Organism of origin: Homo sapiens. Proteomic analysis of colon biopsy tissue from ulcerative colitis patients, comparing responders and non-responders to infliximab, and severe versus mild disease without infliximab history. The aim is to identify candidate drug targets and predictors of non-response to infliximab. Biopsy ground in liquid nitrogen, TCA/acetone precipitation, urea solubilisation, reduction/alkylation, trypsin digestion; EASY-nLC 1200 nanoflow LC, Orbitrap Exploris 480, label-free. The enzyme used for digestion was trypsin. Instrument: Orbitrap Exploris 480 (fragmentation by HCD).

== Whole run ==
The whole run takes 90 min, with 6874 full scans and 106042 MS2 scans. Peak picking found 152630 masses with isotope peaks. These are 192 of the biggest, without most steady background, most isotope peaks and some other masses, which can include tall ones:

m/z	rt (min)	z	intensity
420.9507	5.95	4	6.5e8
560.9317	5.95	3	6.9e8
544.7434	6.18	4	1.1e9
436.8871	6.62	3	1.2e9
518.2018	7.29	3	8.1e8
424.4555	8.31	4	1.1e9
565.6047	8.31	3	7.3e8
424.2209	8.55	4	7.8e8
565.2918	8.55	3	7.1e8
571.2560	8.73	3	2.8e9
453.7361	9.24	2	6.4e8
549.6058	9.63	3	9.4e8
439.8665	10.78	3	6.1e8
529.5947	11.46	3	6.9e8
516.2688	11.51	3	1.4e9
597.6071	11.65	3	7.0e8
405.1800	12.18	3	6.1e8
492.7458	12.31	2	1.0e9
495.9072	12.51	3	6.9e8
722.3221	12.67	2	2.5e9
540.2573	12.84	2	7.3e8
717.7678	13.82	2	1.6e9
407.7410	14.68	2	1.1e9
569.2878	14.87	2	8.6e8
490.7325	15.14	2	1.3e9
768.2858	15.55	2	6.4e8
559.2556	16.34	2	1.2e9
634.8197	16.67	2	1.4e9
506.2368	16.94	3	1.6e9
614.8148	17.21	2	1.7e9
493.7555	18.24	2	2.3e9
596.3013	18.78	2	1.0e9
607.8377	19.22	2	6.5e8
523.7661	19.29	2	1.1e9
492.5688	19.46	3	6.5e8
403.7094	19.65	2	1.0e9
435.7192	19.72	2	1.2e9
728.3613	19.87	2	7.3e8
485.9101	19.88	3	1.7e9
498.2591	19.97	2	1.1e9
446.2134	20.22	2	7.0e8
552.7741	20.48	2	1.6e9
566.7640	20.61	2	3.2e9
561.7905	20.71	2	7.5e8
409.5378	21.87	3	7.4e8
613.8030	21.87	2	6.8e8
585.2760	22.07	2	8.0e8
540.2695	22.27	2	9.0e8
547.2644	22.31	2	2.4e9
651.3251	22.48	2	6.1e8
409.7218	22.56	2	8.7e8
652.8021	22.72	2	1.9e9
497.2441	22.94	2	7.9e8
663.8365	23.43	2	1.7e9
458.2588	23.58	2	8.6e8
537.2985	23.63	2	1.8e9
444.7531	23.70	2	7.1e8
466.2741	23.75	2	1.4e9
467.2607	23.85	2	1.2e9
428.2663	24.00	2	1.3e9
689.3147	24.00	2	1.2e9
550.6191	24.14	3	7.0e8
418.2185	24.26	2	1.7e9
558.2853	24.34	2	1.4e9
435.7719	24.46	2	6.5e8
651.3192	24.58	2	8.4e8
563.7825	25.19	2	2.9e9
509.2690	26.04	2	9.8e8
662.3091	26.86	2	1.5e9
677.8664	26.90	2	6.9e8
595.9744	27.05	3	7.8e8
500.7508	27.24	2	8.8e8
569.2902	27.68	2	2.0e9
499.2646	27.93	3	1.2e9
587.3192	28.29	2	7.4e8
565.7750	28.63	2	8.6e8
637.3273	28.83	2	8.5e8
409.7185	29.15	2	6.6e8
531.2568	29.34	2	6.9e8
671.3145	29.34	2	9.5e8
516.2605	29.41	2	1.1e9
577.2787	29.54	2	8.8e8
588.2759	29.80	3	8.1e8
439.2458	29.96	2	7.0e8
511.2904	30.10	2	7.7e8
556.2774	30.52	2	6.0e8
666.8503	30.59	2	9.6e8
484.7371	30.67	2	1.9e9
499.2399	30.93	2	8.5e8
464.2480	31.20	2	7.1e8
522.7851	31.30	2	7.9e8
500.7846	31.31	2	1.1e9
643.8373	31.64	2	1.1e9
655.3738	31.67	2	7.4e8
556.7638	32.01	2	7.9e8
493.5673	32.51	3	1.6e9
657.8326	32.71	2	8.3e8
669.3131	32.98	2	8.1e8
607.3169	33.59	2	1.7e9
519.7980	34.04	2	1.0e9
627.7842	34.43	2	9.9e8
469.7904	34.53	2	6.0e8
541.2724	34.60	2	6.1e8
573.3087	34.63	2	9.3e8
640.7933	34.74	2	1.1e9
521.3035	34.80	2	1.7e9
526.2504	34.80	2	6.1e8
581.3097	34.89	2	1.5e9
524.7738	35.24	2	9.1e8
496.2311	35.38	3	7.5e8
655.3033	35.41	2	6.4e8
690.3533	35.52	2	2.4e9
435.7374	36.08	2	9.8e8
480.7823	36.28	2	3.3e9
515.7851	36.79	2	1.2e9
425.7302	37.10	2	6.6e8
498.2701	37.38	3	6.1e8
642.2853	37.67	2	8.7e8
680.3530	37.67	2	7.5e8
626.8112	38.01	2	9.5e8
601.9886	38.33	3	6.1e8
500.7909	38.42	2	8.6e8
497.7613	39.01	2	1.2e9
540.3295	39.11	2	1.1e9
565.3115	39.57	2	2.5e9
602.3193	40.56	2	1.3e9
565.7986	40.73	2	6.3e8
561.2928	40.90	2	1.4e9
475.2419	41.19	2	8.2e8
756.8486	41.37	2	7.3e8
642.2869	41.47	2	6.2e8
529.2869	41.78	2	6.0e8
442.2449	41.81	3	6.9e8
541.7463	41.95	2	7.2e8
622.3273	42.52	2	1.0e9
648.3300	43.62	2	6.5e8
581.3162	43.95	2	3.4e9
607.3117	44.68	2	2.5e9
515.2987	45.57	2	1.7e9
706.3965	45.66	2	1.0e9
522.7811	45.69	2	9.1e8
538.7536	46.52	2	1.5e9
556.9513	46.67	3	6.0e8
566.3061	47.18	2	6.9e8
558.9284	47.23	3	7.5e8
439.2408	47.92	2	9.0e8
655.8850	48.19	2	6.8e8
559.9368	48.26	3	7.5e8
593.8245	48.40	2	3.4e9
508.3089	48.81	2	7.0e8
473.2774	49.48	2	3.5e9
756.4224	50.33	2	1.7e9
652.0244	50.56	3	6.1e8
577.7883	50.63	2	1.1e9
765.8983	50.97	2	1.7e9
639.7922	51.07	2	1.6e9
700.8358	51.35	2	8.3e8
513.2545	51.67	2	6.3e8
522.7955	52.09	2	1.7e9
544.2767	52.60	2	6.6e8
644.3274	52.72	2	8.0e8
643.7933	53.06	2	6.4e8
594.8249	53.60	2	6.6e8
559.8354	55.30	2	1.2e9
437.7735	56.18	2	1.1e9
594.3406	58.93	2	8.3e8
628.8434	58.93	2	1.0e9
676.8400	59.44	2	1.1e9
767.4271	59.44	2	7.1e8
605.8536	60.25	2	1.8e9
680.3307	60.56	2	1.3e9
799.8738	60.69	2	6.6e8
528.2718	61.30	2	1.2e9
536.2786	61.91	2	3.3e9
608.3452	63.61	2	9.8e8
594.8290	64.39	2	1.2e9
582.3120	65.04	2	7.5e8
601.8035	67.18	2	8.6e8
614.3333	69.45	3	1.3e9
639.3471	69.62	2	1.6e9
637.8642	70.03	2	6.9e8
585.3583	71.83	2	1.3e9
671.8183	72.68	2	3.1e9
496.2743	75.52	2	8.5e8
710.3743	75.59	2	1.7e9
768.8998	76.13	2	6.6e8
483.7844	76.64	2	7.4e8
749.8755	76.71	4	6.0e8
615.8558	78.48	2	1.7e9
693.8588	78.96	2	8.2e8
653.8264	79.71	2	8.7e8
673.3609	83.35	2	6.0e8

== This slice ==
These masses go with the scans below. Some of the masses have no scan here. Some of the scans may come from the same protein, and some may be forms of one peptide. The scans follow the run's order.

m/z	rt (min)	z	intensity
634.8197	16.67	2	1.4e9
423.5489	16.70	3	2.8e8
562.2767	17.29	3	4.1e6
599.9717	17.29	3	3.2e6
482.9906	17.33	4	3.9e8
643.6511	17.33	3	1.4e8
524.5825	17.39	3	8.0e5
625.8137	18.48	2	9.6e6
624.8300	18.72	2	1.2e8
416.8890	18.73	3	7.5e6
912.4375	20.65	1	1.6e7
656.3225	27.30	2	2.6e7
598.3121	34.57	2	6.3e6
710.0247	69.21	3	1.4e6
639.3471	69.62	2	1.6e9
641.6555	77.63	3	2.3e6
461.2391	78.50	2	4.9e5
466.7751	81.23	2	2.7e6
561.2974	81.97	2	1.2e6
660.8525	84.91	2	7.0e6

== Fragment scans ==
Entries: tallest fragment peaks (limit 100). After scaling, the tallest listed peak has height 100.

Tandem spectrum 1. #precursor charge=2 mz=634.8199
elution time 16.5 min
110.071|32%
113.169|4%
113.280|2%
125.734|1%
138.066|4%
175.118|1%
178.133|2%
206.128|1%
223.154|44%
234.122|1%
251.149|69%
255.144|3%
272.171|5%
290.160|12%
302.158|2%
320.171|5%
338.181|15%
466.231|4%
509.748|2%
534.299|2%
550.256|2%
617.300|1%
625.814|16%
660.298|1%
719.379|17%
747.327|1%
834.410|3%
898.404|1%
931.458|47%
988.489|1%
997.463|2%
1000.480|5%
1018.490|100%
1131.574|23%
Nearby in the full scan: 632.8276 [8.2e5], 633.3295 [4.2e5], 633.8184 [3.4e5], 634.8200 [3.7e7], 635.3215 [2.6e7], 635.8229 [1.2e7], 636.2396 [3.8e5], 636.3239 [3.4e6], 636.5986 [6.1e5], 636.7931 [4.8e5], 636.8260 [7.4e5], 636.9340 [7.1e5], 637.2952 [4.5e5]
Rank 1: HLSPDGQYVPR [0.99]
Protein: Anterior gradient protein 2 homolog (AGR2, O95994)
Matched peaks:
| m/z | ion |
|---|---|
| 175.118 | y1 |
| 272.171 | y2 |
| 534.299 | y4 |
| 719.379 | y6 |
| 834.410 | y7 |
| 931.458 | y8 |
| 466.231 | y8(2+) |
| 1018.490 | y9 |
| 509.748 | y9(2+) |
| 1131.574 | y10 |
| 251.149 | b2 |
| 338.181 | b3 |
| 550.256 | b5 |
| 898.404 | b8 |
| 997.463 | b9 |
| 255.144 | y2-NH3 |
| 1000.480 | y9-H2O |
| 320.171 | b3-H2O |
| 223.154 | a2 |
| 625.814 | prec-H2O(2+) |
| 660.298 | int. PDGQYV |
| 110.071 | Imm-H |

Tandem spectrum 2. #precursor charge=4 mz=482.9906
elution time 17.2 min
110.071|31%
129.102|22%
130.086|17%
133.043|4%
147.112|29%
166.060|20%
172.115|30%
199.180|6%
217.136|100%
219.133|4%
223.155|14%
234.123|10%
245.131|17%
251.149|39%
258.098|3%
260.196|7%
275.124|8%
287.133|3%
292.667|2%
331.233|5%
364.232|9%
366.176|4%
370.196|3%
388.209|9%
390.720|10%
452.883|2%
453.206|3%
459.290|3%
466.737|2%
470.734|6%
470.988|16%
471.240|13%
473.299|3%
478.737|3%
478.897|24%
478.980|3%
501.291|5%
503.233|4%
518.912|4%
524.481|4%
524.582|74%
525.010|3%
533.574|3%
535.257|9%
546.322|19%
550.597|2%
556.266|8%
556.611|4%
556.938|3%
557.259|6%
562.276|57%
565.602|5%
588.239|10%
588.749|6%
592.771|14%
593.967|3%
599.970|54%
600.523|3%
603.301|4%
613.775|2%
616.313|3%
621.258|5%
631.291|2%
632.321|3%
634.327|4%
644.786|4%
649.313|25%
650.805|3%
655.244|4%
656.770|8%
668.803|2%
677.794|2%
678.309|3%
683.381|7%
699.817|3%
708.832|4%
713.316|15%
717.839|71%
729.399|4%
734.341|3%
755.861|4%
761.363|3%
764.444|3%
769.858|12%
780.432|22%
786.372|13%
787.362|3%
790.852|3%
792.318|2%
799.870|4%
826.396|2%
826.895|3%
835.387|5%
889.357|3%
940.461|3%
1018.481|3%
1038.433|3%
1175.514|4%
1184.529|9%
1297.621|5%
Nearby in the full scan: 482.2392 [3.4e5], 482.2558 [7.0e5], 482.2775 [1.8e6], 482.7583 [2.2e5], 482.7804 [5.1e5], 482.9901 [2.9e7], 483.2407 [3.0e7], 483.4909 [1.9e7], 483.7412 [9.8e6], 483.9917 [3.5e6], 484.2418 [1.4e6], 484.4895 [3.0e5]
Rank 1: MIIHHLDEC[+57.0215]PHSQALK [0.99]
Protein: Anterior gradient protein 2 homolog (AGR2, O95994)
Matched peaks:
| m/z | ion |
|---|---|
| 147.112 | y1 |
| 260.196 | y2 |
| 331.233 | y3 |
| 459.290 | y4 |
| 546.322 | y5 |
| 683.381 | y6 |
| 780.432 | y7 |
| 390.720 | y7(2+) |
| 940.461 | y8 |
| 470.734 | y8(2+) |
| 535.257 | y9(2+) |
| 1184.529 | y10 |
| 592.771 | y10(2+) |
| 1297.621 | y11 |
| 649.313 | y11(2+) |
| 717.839 | y12(2+) |
| 478.897 | y12(3+) |
| 786.372 | y13(2+) |
| 524.582 | y13(3+) |
| 562.276 | y14(3+) |
| 599.970 | y15(3+) |
| 245.131 | b2 |
| 533.574 | b13(3+) |
| 557.259 | b14(3+) |
| 129.102 | y1-H2O |
| 130.086 | y1-NH3 |
| 708.832 | y12-H2O(2+) |
| 790.852 | b13-H2O(2+) |
| 217.136 | a2 |
| 478.737 | prec-NH3(4+) |
| 223.155 | int. IH-CO |
| 251.149 | int. IH |
| 275.124 | int. HH |
| 287.133 | int. SQA |
| 364.232 | int. IIH |
| 366.176 | int. HLD |
| 388.209 | int. IHH |
| 501.291 | int. IIHH |
| 503.233 | int. HHLD |
| 634.327 | int. PHSQAL |
| 110.071 | Imm-H |
| 133.043 | Imm-C(cam) |

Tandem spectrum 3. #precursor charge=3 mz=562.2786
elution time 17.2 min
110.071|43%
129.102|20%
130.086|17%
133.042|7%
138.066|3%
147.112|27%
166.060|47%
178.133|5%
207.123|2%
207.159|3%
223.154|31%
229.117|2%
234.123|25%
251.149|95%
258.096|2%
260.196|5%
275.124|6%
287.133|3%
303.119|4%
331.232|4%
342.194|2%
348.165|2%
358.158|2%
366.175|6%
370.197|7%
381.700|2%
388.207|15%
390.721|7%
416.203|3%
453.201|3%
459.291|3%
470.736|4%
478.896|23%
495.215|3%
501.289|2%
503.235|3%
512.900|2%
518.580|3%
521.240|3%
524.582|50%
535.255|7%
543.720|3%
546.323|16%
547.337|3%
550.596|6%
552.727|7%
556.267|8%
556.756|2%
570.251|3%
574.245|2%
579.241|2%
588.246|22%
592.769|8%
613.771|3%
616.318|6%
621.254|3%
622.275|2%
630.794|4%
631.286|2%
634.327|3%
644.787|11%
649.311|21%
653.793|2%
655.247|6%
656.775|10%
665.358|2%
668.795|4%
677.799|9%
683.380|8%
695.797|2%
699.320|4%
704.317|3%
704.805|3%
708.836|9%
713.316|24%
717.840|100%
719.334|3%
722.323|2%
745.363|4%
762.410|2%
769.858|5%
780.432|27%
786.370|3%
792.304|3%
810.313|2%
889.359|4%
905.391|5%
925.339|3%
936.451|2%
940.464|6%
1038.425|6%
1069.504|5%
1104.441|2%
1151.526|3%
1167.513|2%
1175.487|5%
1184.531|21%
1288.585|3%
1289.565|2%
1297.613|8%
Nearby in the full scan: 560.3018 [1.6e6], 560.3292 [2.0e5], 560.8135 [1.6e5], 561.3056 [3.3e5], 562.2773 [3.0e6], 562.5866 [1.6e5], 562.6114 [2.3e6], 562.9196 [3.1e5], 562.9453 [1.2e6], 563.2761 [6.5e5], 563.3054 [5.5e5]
Compared with scan 2, this peptide measures about 244.12 Da lighter. Shared peaks include scan 2's y10, y10(2+), y11, y11(2+), y12(2+), y12(3+), y13(2+) and y13(3+).
Rank 1: IHHLDEC[+57.0215]PHSQALK [0.99]
Protein: Anterior gradient protein 2 homolog (AGR2, O95994)
Matched peaks:
| m/z | ion |
|---|---|
| 147.112 | y1 |
| 260.196 | y2 |
| 331.232 | y3 |
| 459.291 | y4 |
| 546.323 | y5 |
| 683.380 | y6 |
| 342.194 | y6(2+) |
| 780.432 | y7 |
| 390.721 | y7(2+) |
| 940.464 | y8 |
| 470.736 | y8(2+) |
| 1069.504 | y9 |
| 535.255 | y9(2+) |
| 1184.531 | y10 |
| 592.769 | y10(2+) |
| 1297.613 | y11 |
| 649.311 | y11(2+) |
| 717.840 | y12(2+) |
| 478.896 | y12(3+) |
| 786.370 | y13(2+) |
| 524.582 | y13(3+) |
| 251.149 | b2 |
| 388.207 | b3 |
| 501.289 | b4 |
| 616.318 | b5 |
| 745.363 | b6 |
| 905.391 | b7 |
| 453.201 | b7(2+) |
| 570.251 | b9(2+) |
| 613.771 | b10(2+) |
| 677.799 | b11(2+) |
| 713.316 | b12(2+) |
| 769.858 | b13(2+) |
| 129.102 | y1-H2O |
| 130.086 | y1-NH3 |
| 1167.513 | y10-NH3 |
| 708.836 | y12-H2O(2+) |
| 370.197 | b3-H2O |
| 668.795 | b11-H2O(2+) |
| 704.317 | b12-H2O(2+) |
| 704.805 | b12-NH3(2+) |
| 223.154 | a2 |
| 229.117 | int. LD |
| 275.124 | int. HH |
| 287.133 | int. SQA |
| 358.158 | int. LDE |
| 366.175 | int. HLD |
| 495.215 | int. HLDE |
| 503.235 | int. HHLD |
| 521.240 | int. PHSQA |
| 634.327 | int. PHSQAL |
| 110.071 | Imm-H |
| 133.042 | Imm-C(cam) |

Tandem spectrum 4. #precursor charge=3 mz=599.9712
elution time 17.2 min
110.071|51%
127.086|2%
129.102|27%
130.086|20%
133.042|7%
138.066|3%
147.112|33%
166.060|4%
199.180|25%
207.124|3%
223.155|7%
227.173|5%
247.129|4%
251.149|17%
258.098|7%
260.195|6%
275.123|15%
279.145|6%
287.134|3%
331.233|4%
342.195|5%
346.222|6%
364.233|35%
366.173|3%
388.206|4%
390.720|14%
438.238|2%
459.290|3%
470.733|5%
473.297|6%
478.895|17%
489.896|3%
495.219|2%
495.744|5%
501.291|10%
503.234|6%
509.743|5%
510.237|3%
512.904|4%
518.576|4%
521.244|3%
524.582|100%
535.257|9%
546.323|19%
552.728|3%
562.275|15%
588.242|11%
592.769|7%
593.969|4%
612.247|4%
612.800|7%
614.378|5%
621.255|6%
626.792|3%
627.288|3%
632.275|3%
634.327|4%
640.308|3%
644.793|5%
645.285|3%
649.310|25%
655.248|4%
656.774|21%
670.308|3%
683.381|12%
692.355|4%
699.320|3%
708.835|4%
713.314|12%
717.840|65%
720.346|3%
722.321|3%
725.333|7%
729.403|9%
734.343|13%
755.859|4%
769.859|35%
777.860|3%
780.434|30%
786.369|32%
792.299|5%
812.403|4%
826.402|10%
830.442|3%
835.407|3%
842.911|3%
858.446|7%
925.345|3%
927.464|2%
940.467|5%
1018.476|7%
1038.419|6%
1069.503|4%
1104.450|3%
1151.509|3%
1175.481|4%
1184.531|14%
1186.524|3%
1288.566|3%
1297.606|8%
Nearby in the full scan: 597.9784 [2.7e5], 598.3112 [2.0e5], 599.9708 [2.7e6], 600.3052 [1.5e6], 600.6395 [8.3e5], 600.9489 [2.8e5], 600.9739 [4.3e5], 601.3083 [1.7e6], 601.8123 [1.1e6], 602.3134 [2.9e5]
Relative to scan 3, the neutral mass is about 113.08 Da heavier. The two peak together, so the shorter may have broken off the longer in the ion source. Shared peaks include that scan's y10, y10(2+), y11, y11(2+), y12(2+), y12(3+), y13(2+) and y13(3+). Moved by the same mass: scan 3's b2 to 364.233 (b3 here), b3 to 501.291 (b4 here), b4 to 614.378 (b5 here), b5 to 729.403 (b6 here), b6 to 858.446 (b7 here).
Rank 1: IIHHLDEC[+57.0215]PHSQALK [0.99]
Protein: Anterior gradient protein 2 homolog (AGR2, O95994)
Matched peaks:
| m/z | ion |
|---|---|
| 147.112 | y1 |
| 260.195 | y2 |
| 331.233 | y3 |
| 459.290 | y4 |
| 546.323 | y5 |
| 683.381 | y6 |
| 342.195 | y6(2+) |
| 780.434 | y7 |
| 390.720 | y7(2+) |
| 940.467 | y8 |
| 470.733 | y8(2+) |
| 1069.503 | y9 |
| 535.257 | y9(2+) |
| 1184.531 | y10 |
| 592.769 | y10(2+) |
| 1297.606 | y11 |
| 649.310 | y11(2+) |
| 717.840 | y12(2+) |
| 478.895 | y12(3+) |
| 786.369 | y13(2+) |
| 524.582 | y13(3+) |
| 842.911 | y14(2+) |
| 562.275 | y14(3+) |
| 227.173 | b2 |
| 364.233 | b3 |
| 501.291 | b4 |
| 251.149 | b4(2+) |
| 614.378 | b5 |
| 729.403 | b6 |
| 858.446 | b7 |
| 1018.476 | b8 |
| 509.743 | b8(2+) |
| 626.792 | b10(2+) |
| 670.308 | b11(2+) |
| 734.343 | b12(2+) |
| 769.859 | b13(2+) |
| 826.402 | b14(2+) |
| 129.102 | y1-H2O |
| 130.086 | y1-NH3 |
| 640.308 | y11-H2O(2+) |
| 708.835 | y12-H2O(2+) |
| 777.860 | y13-NH3(2+) |
| 346.222 | b3-H2O |
| 725.333 | b12-H2O(2+) |
| 199.180 | a2 |
| 473.297 | a4 |
| 593.969 | prec-H2O(3+) |
| 247.129 | int. HH-CO |
| 275.123 | int. HH |
| 287.134 | int. SQA |
| 366.173 | int. HLD |
| 388.206 | int. IHH |
| 495.219 | int. HLDE |
| 503.234 | int. HHLD |
| 521.244 | int. PHSQA |
| 634.327 | int. PHSQAL |
| 110.071 | Imm-H |
| 133.042 | Imm-C(cam) |
| 627.288 | b10(2+) 13C |

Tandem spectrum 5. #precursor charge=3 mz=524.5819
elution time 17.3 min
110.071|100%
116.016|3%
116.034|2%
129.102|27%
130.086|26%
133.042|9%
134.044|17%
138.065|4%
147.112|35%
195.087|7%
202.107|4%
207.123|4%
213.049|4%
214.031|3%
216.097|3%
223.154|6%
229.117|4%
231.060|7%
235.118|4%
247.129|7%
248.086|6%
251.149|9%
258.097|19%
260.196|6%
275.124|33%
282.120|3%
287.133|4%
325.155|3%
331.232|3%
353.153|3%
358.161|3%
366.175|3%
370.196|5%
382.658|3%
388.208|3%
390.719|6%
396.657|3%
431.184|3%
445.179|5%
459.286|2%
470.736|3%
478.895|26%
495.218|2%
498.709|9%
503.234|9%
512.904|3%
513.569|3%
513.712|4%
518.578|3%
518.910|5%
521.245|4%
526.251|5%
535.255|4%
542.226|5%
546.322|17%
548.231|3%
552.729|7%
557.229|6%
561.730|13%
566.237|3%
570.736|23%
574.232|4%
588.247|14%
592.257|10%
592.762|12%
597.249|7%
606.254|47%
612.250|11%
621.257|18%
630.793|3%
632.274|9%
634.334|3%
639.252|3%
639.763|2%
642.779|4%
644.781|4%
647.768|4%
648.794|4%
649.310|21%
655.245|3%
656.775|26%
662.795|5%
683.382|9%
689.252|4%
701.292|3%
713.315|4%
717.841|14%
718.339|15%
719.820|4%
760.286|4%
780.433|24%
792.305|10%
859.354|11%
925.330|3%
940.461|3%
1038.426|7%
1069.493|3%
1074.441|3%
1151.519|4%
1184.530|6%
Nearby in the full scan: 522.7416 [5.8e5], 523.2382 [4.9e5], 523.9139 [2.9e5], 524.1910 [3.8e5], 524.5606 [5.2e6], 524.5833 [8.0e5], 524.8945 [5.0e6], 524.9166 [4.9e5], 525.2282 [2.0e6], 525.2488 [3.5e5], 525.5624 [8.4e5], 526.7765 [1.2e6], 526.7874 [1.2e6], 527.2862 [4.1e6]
Relative to scan 3, this peptide measures about 113.09 Da lighter. The peaks in common include scan 3's y7(2+), y8, y8(2+), y9(2+), y10, y11(2+), y12(2+) and y12(3+). Shifted by that mass: that scan's b3 to 275.124 (b2 here), b4 to 388.208 (b3 here), b5 to 503.234 (b4 here), b6 to 632.274 (b5 here), b7 to 792.305 (b6 here).
Rank 1: HHLDEC[+57.0215]PHSQALK [0.99]
Protein: Anterior gradient protein 2 homolog (AGR2, O95994)
Matched peaks:
| m/z | ion |
|---|---|
| 147.112 | y1 |
| 260.196 | y2 |
| 331.232 | y3 |
| 459.286 | y4 |
| 546.322 | y5 |
| 683.382 | y6 |
| 780.433 | y7 |
| 390.719 | y7(2+) |
| 940.461 | y8 |
| 470.736 | y8(2+) |
| 535.255 | y9(2+) |
| 1184.530 | y10 |
| 649.310 | y11(2+) |
| 717.841 | y12(2+) |
| 478.895 | y12(3+) |
| 275.124 | b2 |
| 138.065 | b2(2+) |
| 388.208 | b3 |
| 503.234 | b4 |
| 632.274 | b5 |
| 792.305 | b6 |
| 396.657 | b6(2+) |
| 445.179 | b7(2+) |
| 513.712 | b8(2+) |
| 557.229 | b9(2+) |
| 621.257 | b10(2+) |
| 656.775 | b11(2+) |
| 713.315 | b12(2+) |
| 129.102 | y1-H2O |
| 130.086 | y1-NH3 |
| 526.251 | y9-H2O(2+) |
| 370.196 | b3-H2O |
| 612.250 | b10-H2O(2+) |
| 647.768 | b11-H2O(2+) |
| 247.129 | a2 |
| 518.578 | prec-H2O(3+) |
| 518.910 | prec-NH3(3+) |
| 207.123 | int. PH-CO |
| 216.097 | int. SQ |
| 223.154 | int. HL-CO |
| 229.117 | int. LD |
| 235.118 | int. PH |
| 251.149 | int. HL |
| 287.133 | int. SQA |
| 353.153 | int. HSQ |
| 358.161 | int. LDE |
| 366.175 | int. HLD |
| 495.218 | int. HLDE |
| 521.245 | int. PHSQA |
| 110.071 | Imm-H |
| 133.042 | Imm-C(cam) |
| 718.339 | y12(2+) 13C |

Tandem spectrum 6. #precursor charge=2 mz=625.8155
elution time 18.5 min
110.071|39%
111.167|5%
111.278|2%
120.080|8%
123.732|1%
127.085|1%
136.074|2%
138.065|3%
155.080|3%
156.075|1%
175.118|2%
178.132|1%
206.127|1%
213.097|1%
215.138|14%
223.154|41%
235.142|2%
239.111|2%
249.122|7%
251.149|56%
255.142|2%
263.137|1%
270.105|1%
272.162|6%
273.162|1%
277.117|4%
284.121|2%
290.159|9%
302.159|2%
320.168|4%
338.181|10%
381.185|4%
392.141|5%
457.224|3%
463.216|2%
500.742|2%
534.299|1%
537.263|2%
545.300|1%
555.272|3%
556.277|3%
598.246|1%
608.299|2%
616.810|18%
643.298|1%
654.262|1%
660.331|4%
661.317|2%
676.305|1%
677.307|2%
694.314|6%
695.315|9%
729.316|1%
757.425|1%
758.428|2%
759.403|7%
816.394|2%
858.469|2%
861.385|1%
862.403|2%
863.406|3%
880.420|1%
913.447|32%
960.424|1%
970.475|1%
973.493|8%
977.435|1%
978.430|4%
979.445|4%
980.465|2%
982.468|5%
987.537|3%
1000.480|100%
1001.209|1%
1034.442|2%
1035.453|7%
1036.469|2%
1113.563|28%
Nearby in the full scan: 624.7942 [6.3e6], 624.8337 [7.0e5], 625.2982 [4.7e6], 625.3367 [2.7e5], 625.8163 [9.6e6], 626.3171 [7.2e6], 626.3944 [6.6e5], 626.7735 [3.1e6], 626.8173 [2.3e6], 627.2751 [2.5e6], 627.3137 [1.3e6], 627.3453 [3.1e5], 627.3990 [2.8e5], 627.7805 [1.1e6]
Compared with scan 1, the neutral mass is about 18.01 Da lighter. Recurring here: that scan's b2, b3, y1 and y4. Shifted by that mass, divided by the ion's charge: that scan's b9 to 979.445, y7 to 816.394, y8 to 913.447, y8(2+) to 457.224, y9 to 1000.480.
Rank 1: HLSPD[-18.0106]GQYVPR [0.85]
Protein: Anterior gradient protein 2 homolog (AGR2, O95994)
Matched peaks:
| m/z | ion |
|---|---|
| 175.118 | y1 |
| 534.299 | y4 |
| 816.394 | y7 |
| 913.447 | y8 |
| 457.224 | y8(2+) |
| 1000.480 | y9 |
| 500.742 | y9(2+) |
| 1113.563 | y10 |
| 251.149 | b2 |
| 338.181 | b3 |
| 979.445 | b9 |
| 255.142 | y2-NH3 |
| 982.468 | y9-H2O |
| 320.168 | b3-H2O |
| 223.154 | a2 |
| 616.810 | prec-H2O(2+) |
| 235.142 | int. YV-CO |
| 263.137 | int. YV |
| 110.071 | Imm-H |
| 136.074 | Imm-Y |

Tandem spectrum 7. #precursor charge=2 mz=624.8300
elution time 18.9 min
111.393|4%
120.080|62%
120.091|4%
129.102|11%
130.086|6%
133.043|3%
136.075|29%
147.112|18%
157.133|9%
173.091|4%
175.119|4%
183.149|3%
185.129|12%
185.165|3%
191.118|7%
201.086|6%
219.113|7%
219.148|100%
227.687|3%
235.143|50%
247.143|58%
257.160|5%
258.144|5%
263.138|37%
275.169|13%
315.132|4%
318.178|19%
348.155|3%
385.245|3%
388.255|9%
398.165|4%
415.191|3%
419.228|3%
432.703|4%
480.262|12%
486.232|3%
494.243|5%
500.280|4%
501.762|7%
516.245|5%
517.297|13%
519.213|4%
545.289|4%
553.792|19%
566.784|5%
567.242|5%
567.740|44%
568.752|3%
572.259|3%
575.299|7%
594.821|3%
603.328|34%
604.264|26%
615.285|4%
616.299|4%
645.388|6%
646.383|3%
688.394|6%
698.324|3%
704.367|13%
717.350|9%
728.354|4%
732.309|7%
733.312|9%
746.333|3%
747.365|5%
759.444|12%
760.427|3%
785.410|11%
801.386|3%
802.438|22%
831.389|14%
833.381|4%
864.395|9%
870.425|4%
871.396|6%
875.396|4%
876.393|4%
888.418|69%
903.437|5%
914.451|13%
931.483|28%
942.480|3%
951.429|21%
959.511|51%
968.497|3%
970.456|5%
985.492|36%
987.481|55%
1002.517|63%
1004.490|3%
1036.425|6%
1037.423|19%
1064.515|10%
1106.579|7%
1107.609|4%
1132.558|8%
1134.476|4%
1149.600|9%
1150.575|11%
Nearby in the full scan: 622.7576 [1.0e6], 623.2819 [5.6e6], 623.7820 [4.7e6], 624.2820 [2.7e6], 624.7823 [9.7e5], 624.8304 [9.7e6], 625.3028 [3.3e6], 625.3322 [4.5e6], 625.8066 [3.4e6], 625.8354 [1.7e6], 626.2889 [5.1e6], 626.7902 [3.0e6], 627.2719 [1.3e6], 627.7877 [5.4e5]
Rank 1: VFAENK[+43.0058]EIQK [0.90]
Protein: Anterior gradient protein 2 homolog (AGR2, O95994)
Matched peaks:
| m/z | ion |
|---|---|
| 147.112 | y1 |
| 275.169 | y2 |
| 388.255 | y3 |
| 517.297 | y4 |
| 688.394 | y5 |
| 802.438 | y6 |
| 931.483 | y7 |
| 1002.517 | y8 |
| 501.762 | y8(2+) |
| 1149.600 | y9 |
| 575.299 | y9(2+) |
| 247.143 | b2 |
| 318.178 | b3 |
| 129.102 | y1-H2O |
| 130.086 | y1-NH3 |
| 257.160 | y2-H2O |
| 258.144 | y2-NH3 |
| 785.410 | y6-NH3 |
| 914.451 | y7-NH3 |
| 985.492 | y8-NH3 |
| 1132.558 | y9-NH3 |
| 566.784 | y9-NH3(2+) |
| 219.148 | a2 |
| 348.155 | int. FAE |
| 415.191 | int. ENK[+43.0058] |
| 486.232 | int. AENK[+43.0058] |
| 120.080 | Imm-F |

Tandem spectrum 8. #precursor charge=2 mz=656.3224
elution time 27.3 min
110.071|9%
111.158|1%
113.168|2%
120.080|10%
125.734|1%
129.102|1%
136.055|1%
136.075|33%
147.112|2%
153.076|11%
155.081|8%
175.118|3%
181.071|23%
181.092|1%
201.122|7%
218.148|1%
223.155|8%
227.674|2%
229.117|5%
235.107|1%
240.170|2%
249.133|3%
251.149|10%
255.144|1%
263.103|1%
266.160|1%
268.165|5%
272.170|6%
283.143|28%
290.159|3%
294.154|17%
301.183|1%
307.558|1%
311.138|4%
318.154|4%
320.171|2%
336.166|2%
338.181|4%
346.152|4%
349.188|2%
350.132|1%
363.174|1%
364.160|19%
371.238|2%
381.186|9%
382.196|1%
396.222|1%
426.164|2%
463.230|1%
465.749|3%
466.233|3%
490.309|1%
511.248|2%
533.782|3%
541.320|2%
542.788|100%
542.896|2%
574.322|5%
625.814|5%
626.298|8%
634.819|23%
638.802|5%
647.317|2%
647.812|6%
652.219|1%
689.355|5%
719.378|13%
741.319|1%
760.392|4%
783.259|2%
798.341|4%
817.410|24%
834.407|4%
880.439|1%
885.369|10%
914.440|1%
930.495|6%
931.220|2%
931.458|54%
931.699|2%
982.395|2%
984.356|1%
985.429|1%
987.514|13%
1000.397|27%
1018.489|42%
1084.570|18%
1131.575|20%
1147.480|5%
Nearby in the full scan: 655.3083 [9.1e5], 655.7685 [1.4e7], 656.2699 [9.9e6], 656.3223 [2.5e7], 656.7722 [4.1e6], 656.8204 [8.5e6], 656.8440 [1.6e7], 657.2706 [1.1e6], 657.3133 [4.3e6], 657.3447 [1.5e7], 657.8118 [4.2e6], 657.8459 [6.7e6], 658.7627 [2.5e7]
Compared with scan 1, this peptide measures about 43.01 Da heavier. Recurring here: scan 1's y1, y2, y6, y7, y8, y8(2+), y9 and y10. Shifted by that mass: that scan's b2 to 294.154, b3 to 381.186.
Rank 1: [+43.0058]-HLSPDGQYVPR [0.90]
Protein: Anterior gradient protein 2 homolog (AGR2, O95994)
Matched peaks:
| m/z | ion |
|---|---|
| 175.118 | y1 |
| 272.170 | y2 |
| 371.238 | y3 |
| 719.378 | y6 |
| 834.407 | y7 |
| 931.458 | y8 |
| 466.233 | y8(2+) |
| 1018.489 | y9 |
| 1131.575 | y10 |
| 181.071 | b1 |
| 294.154 | b2 |
| 381.186 | b3 |
| 255.144 | y2-NH3 |
| 914.440 | y8-NH3 |
| 363.174 | b3-H2O |
| 153.076 | a1 |
| 266.160 | a2 |
| 647.317 | prec-H2O(2+) |
| 647.812 | prec-NH3(2+) |
| 110.071 | Imm-H |
| 136.075 | Imm-Y |

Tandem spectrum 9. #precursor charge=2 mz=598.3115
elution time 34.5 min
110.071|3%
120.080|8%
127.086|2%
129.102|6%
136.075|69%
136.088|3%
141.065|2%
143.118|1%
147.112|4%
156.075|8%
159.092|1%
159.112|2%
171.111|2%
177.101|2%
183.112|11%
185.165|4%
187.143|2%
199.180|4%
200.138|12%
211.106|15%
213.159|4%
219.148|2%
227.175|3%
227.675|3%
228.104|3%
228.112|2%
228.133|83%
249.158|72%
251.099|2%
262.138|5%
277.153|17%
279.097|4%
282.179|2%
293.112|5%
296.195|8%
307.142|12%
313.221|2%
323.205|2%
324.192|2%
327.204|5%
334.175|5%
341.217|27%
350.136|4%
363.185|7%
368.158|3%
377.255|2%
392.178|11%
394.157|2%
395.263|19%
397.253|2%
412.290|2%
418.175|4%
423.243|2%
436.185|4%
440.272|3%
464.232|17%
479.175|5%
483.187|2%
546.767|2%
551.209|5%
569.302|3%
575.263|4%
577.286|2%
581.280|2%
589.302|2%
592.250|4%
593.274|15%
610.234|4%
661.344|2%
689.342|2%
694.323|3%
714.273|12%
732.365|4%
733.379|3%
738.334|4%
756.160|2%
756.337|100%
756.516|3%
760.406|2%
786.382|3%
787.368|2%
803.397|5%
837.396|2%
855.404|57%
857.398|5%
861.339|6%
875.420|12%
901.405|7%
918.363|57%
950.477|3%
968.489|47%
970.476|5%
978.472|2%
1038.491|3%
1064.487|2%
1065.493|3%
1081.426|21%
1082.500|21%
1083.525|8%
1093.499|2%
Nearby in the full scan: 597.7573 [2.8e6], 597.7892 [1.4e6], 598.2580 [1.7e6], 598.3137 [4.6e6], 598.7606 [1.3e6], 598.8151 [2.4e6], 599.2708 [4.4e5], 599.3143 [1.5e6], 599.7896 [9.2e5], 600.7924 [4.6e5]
Rank 1: LNLVYETTDK [0.99]
Protein: Anterior gradient protein 2 homolog (AGR2, O95994)
Matched peaks:
| m/z | ion |
|---|---|
| 147.112 | y1 |
| 262.138 | y2 |
| 363.185 | y3 |
| 464.232 | y4 |
| 593.274 | y5 |
| 756.337 | y6 |
| 855.404 | y7 |
| 968.489 | y8 |
| 228.133 | b2 |
| 341.217 | b3 |
| 129.102 | y1-H2O |
| 575.263 | y5-H2O |
| 837.396 | y7-H2O |
| 950.477 | y8-H2O |
| 211.106 | b2-NH3 |
| 323.205 | b3-H2O |
| 324.192 | b3-NH3 |
| 200.138 | a2 |
| 313.221 | a3 |
| 589.302 | prec-H2O(2+) |
| 185.165 | int. LV-CO |
| 213.159 | int. LV |
| 293.112 | int. YE |
| 327.204 | int. NLV |
| 392.178 | int. VYE |
| 394.157 | int. YET |
| 136.075 | Imm-Y |

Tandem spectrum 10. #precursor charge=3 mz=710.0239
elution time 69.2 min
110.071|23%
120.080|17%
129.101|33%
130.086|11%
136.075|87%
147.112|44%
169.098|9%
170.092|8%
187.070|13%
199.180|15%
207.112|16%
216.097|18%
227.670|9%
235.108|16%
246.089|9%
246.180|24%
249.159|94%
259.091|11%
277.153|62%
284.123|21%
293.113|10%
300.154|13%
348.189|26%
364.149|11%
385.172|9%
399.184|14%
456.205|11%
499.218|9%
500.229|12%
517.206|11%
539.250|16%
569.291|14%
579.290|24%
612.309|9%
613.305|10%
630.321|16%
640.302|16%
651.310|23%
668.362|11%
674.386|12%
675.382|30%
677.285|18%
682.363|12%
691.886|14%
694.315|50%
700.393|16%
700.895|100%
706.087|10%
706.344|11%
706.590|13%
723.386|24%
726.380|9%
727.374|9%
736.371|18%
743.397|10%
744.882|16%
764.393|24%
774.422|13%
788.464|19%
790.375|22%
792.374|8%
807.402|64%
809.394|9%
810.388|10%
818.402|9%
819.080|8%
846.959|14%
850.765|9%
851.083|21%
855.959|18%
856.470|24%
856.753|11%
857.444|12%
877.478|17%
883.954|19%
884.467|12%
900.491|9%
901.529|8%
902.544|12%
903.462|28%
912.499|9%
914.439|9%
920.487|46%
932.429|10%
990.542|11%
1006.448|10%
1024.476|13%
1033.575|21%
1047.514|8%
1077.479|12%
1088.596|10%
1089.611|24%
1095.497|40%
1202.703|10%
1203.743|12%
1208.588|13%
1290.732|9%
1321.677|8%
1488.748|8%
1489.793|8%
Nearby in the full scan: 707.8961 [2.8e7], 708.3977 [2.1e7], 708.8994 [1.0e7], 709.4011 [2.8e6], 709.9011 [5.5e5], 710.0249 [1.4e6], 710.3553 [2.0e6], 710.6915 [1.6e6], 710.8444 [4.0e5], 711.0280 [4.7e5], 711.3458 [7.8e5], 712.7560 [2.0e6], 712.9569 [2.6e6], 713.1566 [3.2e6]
Rank 1: LYAYEPADTALLLDNM[+15.9949]K[+43.0058]K [0.90]
Protein: Anterior gradient protein 2 homolog (AGR2, O95994)
Matched peaks:
| m/z | ion |
|---|---|
| 147.112 | y1 |
| 579.290 | y4 |
| 694.315 | y5 |
| 807.402 | y6 |
| 920.487 | y7 |
| 1033.575 | y8 |
| 1488.748 | y13 |
| 744.882 | y13(2+) |
| 277.153 | b2 |
| 348.189 | b3 |
| 640.302 | b5 |
| 1024.476 | b9 |
| 1095.497 | b10 |
| 1208.588 | b11 |
| 1321.677 | b12 |
| 129.101 | y1-H2O |
| 130.086 | y1-NH3 |
| 630.321 | y5-CH4SO |
| 677.285 | y5-NH3 |
| 903.462 | y7-NH3 |
| 736.371 | y13-NH3(2+) |
| 790.375 | b7-H2O |
| 1006.448 | b9-H2O |
| 1077.479 | b10-H2O |
| 249.159 | a2 |
| 169.098 | int. PA |
| 187.070 | int. AD |
| 207.112 | int. YA-CO |
| 235.108 | int. YA |
| 284.123 | int. PAD |
| 293.113 | int. YE |
| 364.149 | int. AYE |
| 385.172 | int. PADT |
| 456.205 | int. PADTA |
| 569.291 | int. PADTAL |
| 136.075 | Imm-Y |

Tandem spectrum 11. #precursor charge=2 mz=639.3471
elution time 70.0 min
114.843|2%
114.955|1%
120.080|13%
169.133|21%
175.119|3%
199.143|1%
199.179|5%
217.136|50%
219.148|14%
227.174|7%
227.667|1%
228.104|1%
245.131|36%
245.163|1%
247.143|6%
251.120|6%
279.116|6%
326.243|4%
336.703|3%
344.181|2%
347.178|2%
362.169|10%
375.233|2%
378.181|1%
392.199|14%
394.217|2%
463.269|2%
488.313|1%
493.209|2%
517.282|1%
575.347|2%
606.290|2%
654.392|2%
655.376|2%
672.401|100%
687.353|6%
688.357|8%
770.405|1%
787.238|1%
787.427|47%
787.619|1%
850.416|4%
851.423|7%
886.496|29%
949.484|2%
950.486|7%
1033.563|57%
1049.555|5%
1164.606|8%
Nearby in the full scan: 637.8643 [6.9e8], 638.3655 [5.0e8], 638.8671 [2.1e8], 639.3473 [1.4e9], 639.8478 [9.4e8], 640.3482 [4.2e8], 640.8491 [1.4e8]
Rank 1: IMFVDPSLTVR [0.99]
Protein: Anterior gradient protein 2 homolog (AGR2, O95994) (or a close relative)
Matched peaks:
| m/z | ion |
|---|---|
| 175.119 | y1 |
| 375.233 | y3 |
| 488.313 | y4 |
| 575.347 | y5 |
| 672.401 | y6 |
| 336.703 | y6(2+) |
| 787.427 | y7 |
| 394.217 | y7(2+) |
| 886.496 | y8 |
| 1033.563 | y9 |
| 517.282 | y9(2+) |
| 1164.606 | y10 |
| 245.131 | b2 |
| 392.199 | b3 |
| 606.290 | b5 |
| 654.392 | y6-H2O |
| 655.376 | y6-NH3 |
| 770.405 | y7-NH3 |
| 217.136 | a2 |
| 219.148 | int. FV-CO |
| 247.143 | int. FV |
| 251.120 | int. MF-CO |
| 279.116 | int. MF |
| 362.169 | int. FVD |
| 378.181 | int. MFV |
| 493.209 | int. MFVD |
| 120.080 | Imm-F |
Likely interfering peptide: LLVVYPWTQR (2+, m/z 637.86): b2 227.174, b3 326.243, y5 687.353, y6 850.416, y7 949.484

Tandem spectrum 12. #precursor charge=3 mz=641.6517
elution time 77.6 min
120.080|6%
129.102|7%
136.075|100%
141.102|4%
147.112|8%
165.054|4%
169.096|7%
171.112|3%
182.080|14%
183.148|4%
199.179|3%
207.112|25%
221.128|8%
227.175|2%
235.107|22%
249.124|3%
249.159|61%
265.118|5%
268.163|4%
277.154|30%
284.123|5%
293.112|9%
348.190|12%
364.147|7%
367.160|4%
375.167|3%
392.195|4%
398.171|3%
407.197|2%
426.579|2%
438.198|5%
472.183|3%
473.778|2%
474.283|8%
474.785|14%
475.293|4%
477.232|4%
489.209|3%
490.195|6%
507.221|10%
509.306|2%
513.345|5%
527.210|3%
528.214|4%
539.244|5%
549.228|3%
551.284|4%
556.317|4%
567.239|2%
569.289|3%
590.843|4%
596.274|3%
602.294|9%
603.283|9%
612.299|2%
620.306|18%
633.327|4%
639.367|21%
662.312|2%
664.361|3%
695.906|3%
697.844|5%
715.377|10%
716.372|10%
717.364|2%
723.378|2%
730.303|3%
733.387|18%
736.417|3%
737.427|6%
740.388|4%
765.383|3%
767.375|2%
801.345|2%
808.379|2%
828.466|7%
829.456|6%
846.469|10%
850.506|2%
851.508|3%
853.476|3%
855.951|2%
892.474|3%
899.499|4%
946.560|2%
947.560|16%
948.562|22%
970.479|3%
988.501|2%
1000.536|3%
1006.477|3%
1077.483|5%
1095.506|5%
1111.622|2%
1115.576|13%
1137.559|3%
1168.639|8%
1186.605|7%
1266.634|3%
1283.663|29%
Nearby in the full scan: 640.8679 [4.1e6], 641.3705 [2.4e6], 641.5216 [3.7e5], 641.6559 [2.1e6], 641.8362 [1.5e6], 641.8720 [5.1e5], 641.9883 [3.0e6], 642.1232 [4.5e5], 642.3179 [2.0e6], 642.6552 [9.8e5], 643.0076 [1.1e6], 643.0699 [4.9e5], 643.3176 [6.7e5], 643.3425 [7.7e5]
Rank 1: none found

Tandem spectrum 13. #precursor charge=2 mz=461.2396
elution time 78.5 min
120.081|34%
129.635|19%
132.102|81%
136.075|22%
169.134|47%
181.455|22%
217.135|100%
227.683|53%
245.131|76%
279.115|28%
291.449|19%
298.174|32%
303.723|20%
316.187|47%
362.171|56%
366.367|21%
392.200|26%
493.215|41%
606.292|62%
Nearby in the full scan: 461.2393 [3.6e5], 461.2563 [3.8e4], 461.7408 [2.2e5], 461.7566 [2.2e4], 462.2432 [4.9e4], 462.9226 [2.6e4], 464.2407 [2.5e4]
Compared with scan 11, this peptide measures about 356.21 Da lighter. Shared peaks include scan 11's b2, b3 and b5. Shifted by that mass: that scan's y4 to 132.102 (y1 here), y6 to 316.187 (y3 here).
Rank 1: IMFVDPSL [0.95]
Protein: Anterior gradient protein 2 homolog (AGR2, O95994) (or a close relative)
Matched peaks:
| m/z | ion |
|---|---|
| 132.102 | y1 |
| 316.187 | y3 |
| 245.131 | b2 |
| 392.200 | b3 |
| 606.292 | b5 |
| 298.174 | y3-H2O |
| 217.135 | a2 |
| 279.115 | int. MF |
| 362.171 | int. FVD |
| 120.081 | Imm-F |

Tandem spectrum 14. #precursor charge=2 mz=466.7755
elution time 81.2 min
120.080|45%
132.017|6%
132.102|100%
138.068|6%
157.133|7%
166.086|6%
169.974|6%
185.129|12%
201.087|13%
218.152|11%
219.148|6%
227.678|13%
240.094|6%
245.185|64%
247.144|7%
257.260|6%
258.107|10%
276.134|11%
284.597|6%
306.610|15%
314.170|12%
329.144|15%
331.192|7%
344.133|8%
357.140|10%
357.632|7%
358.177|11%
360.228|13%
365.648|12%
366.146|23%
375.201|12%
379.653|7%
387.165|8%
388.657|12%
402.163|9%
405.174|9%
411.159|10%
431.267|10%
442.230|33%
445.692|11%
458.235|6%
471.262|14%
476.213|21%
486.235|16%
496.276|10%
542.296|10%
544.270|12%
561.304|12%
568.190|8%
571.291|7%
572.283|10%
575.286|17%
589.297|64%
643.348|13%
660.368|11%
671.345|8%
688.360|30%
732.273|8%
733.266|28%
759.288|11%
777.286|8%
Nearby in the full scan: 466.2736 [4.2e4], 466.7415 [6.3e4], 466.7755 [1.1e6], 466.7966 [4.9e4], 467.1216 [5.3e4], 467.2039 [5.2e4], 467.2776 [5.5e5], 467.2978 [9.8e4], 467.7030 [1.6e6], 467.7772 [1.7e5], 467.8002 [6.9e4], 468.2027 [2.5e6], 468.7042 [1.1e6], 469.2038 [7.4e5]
Rank 1: LAEQFVLL [0.99]
Protein: Anterior gradient protein 2 homolog (AGR2, O95994)
Matched peaks:
| m/z | ion |
|---|---|
| 132.102 | y1 |
| 245.185 | y2 |
| 185.129 | b2 |
| 314.170 | b3 |
| 442.230 | b4 |
| 589.297 | b5 |
| 688.360 | b6 |
| 571.291 | b5-H2O |
| 671.345 | b6-NH3 |
| 157.133 | a2 |
| 561.304 | a5 |
| 660.368 | a6 |
| 201.087 | int. AE |
| 219.148 | int. FV-CO |
| 247.144 | int. FV |
| 258.107 | int. EQ |
| 276.134 | int. QF |
| 329.144 | int. AEQ |
| 360.228 | int. FVL |
| 375.201 | int. QFV |
| 387.165 | int. EQF-H2O |
| 405.174 | int. EQF |
| 476.213 | int. AEQF |
| 120.080 | Imm-F |

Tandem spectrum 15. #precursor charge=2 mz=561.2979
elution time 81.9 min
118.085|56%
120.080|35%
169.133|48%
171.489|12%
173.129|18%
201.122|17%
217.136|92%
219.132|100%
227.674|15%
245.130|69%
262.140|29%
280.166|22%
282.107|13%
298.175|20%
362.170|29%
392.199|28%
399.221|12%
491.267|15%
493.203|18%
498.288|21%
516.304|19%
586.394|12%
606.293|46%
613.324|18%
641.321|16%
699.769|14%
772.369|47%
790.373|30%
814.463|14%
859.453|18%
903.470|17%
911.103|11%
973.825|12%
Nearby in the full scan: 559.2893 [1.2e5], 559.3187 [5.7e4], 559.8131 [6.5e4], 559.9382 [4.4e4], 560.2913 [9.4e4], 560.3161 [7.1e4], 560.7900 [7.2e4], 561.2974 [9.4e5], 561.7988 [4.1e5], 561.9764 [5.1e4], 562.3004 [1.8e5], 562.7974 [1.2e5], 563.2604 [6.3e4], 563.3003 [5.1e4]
Relative to scan 11, the neutral mass is about 156.10 Da lighter. Recurring here: scan 11's b2, b3 and b5. Moved by the same mass: scan 11's y3 to 219.132 (y2 here), y6 to 516.304 (y5 here).
Rank 1: IMFVDPSLTV [0.99]
Protein: Anterior gradient protein 2 homolog (AGR2, O95994) (or a close relative)
Matched peaks:
| m/z | ion |
|---|---|
| 118.085 | y1 |
| 219.132 | y2 |
| 516.304 | y5 |
| 245.130 | b2 |
| 392.199 | b3 |
| 491.267 | b4 |
| 606.293 | b5 |
| 790.373 | b7 |
| 903.470 | b8 |
| 201.122 | y2-H2O |
| 498.288 | y5-H2O |
| 613.324 | y6-H2O |
| 859.453 | y8-H2O |
| 772.369 | b7-H2O |
| 217.136 | a2 |
| 280.166 | int. PSL-H2O |
| 298.175 | int. PSL |
| 362.170 | int. FVD |
| 399.221 | int. PSLT |
| 120.080 | Imm-F |

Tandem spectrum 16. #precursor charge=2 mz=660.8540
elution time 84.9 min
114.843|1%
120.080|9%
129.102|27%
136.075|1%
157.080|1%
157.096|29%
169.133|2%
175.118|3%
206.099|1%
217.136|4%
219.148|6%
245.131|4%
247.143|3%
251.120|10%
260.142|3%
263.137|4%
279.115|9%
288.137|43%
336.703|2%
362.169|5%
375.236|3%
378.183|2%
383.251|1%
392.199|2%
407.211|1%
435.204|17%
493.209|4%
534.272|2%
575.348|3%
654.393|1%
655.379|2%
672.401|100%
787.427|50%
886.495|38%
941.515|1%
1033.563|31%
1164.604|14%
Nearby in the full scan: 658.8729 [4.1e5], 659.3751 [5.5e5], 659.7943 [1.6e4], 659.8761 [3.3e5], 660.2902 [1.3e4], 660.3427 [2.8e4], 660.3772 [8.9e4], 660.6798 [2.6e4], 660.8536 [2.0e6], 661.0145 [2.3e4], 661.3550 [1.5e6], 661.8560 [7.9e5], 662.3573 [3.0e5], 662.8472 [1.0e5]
Relative to scan 11, this peptide measures about 43.01 Da heavier. The peaks in common include scan 11's y3, y5, y6, y6(2+), y7, y8, y9 and y10. Moved by the same mass: that scan's b2 to 288.137, b3 to 435.204.
Rank 1: [+43.0058]-IMFVDPSLTVR [0.90]
Protein: Anterior gradient protein 2 homolog (AGR2, O95994) (or a close relative)
Matched peaks:
| m/z | ion |
|---|---|
| 175.118 | y1 |
| 375.236 | y3 |
| 575.348 | y5 |
| 672.401 | y6 |
| 336.703 | y6(2+) |
| 787.427 | y7 |
| 886.495 | y8 |
| 1033.563 | y9 |
| 1164.604 | y10 |
| 157.096 | b1 |
| 288.137 | b2 |
| 435.204 | b3 |
| 534.272 | b4 |
| 654.393 | y6-H2O |
| 655.379 | y6-NH3 |
| 129.102 | a1 |
| 260.142 | a2 |
| 407.211 | a3 |
| 219.148 | int. FV-CO |
| 247.143 | int. FV |
| 251.120 | int. MF-CO |
| 279.115 | int. MF |
| 362.169 | int. FVD |
| 378.183 | int. MFV |
| 493.209 | int. MFVD |
| 120.080 | Imm-F |

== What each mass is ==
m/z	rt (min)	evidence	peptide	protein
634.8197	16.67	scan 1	HLSPDGQYVPR	AGR2
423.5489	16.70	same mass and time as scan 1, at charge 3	HLSPDGQYVPR	AGR2
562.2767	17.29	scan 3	IHHLDEC[+57.0215]PHSQALK	AGR2
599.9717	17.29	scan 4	IIHHLDEC[+57.0215]PHSQALK	AGR2
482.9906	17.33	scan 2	MIIHHLDEC[+57.0215]PHSQALK	AGR2
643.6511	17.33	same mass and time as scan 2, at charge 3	MIIHHLDEC[+57.0215]PHSQALK	AGR2
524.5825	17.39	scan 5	HHLDEC[+57.0215]PHSQALK	AGR2
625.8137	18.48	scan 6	HLSPD[-18.0106]GQYVPR	AGR2
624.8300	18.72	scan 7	VFAENK[+43.0058]EIQK	AGR2
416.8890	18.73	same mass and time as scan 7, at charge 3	VFAENK[+43.0058]EIQK	AGR2
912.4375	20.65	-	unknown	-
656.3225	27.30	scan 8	[+43.0058]-HLSPDGQYVPR	AGR2
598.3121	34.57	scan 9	LNLVYETTDK	AGR2
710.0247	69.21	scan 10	LYAYEPADTALLLDNM[+15.9949]K[+43.0058]K	AGR2
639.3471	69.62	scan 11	IMFVDPSLTVR	AGR2 (or a close relative)
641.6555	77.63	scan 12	unknown	-
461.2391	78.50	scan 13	IMFVDPSL	AGR2 (or a close relative)
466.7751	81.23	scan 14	LAEQFVLL	AGR2
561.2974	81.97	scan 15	IMFVDPSLTV	AGR2 (or a close relative)
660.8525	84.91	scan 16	[+43.0058]-IMFVDPSLTVR	AGR2 (or a close relative)

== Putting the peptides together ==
- Scans 1, 2, 3, 4, 5, 6, 7, 8, 9, 10, 11, 13, 14, 15 and 16: 12 peptides of Anterior gradient protein 2 homolog (AGR2, O95994). These scans cover residues 73-88, 90-138 and 149-166 of its 175 residues. 3 of the peptides could also come from a close relative.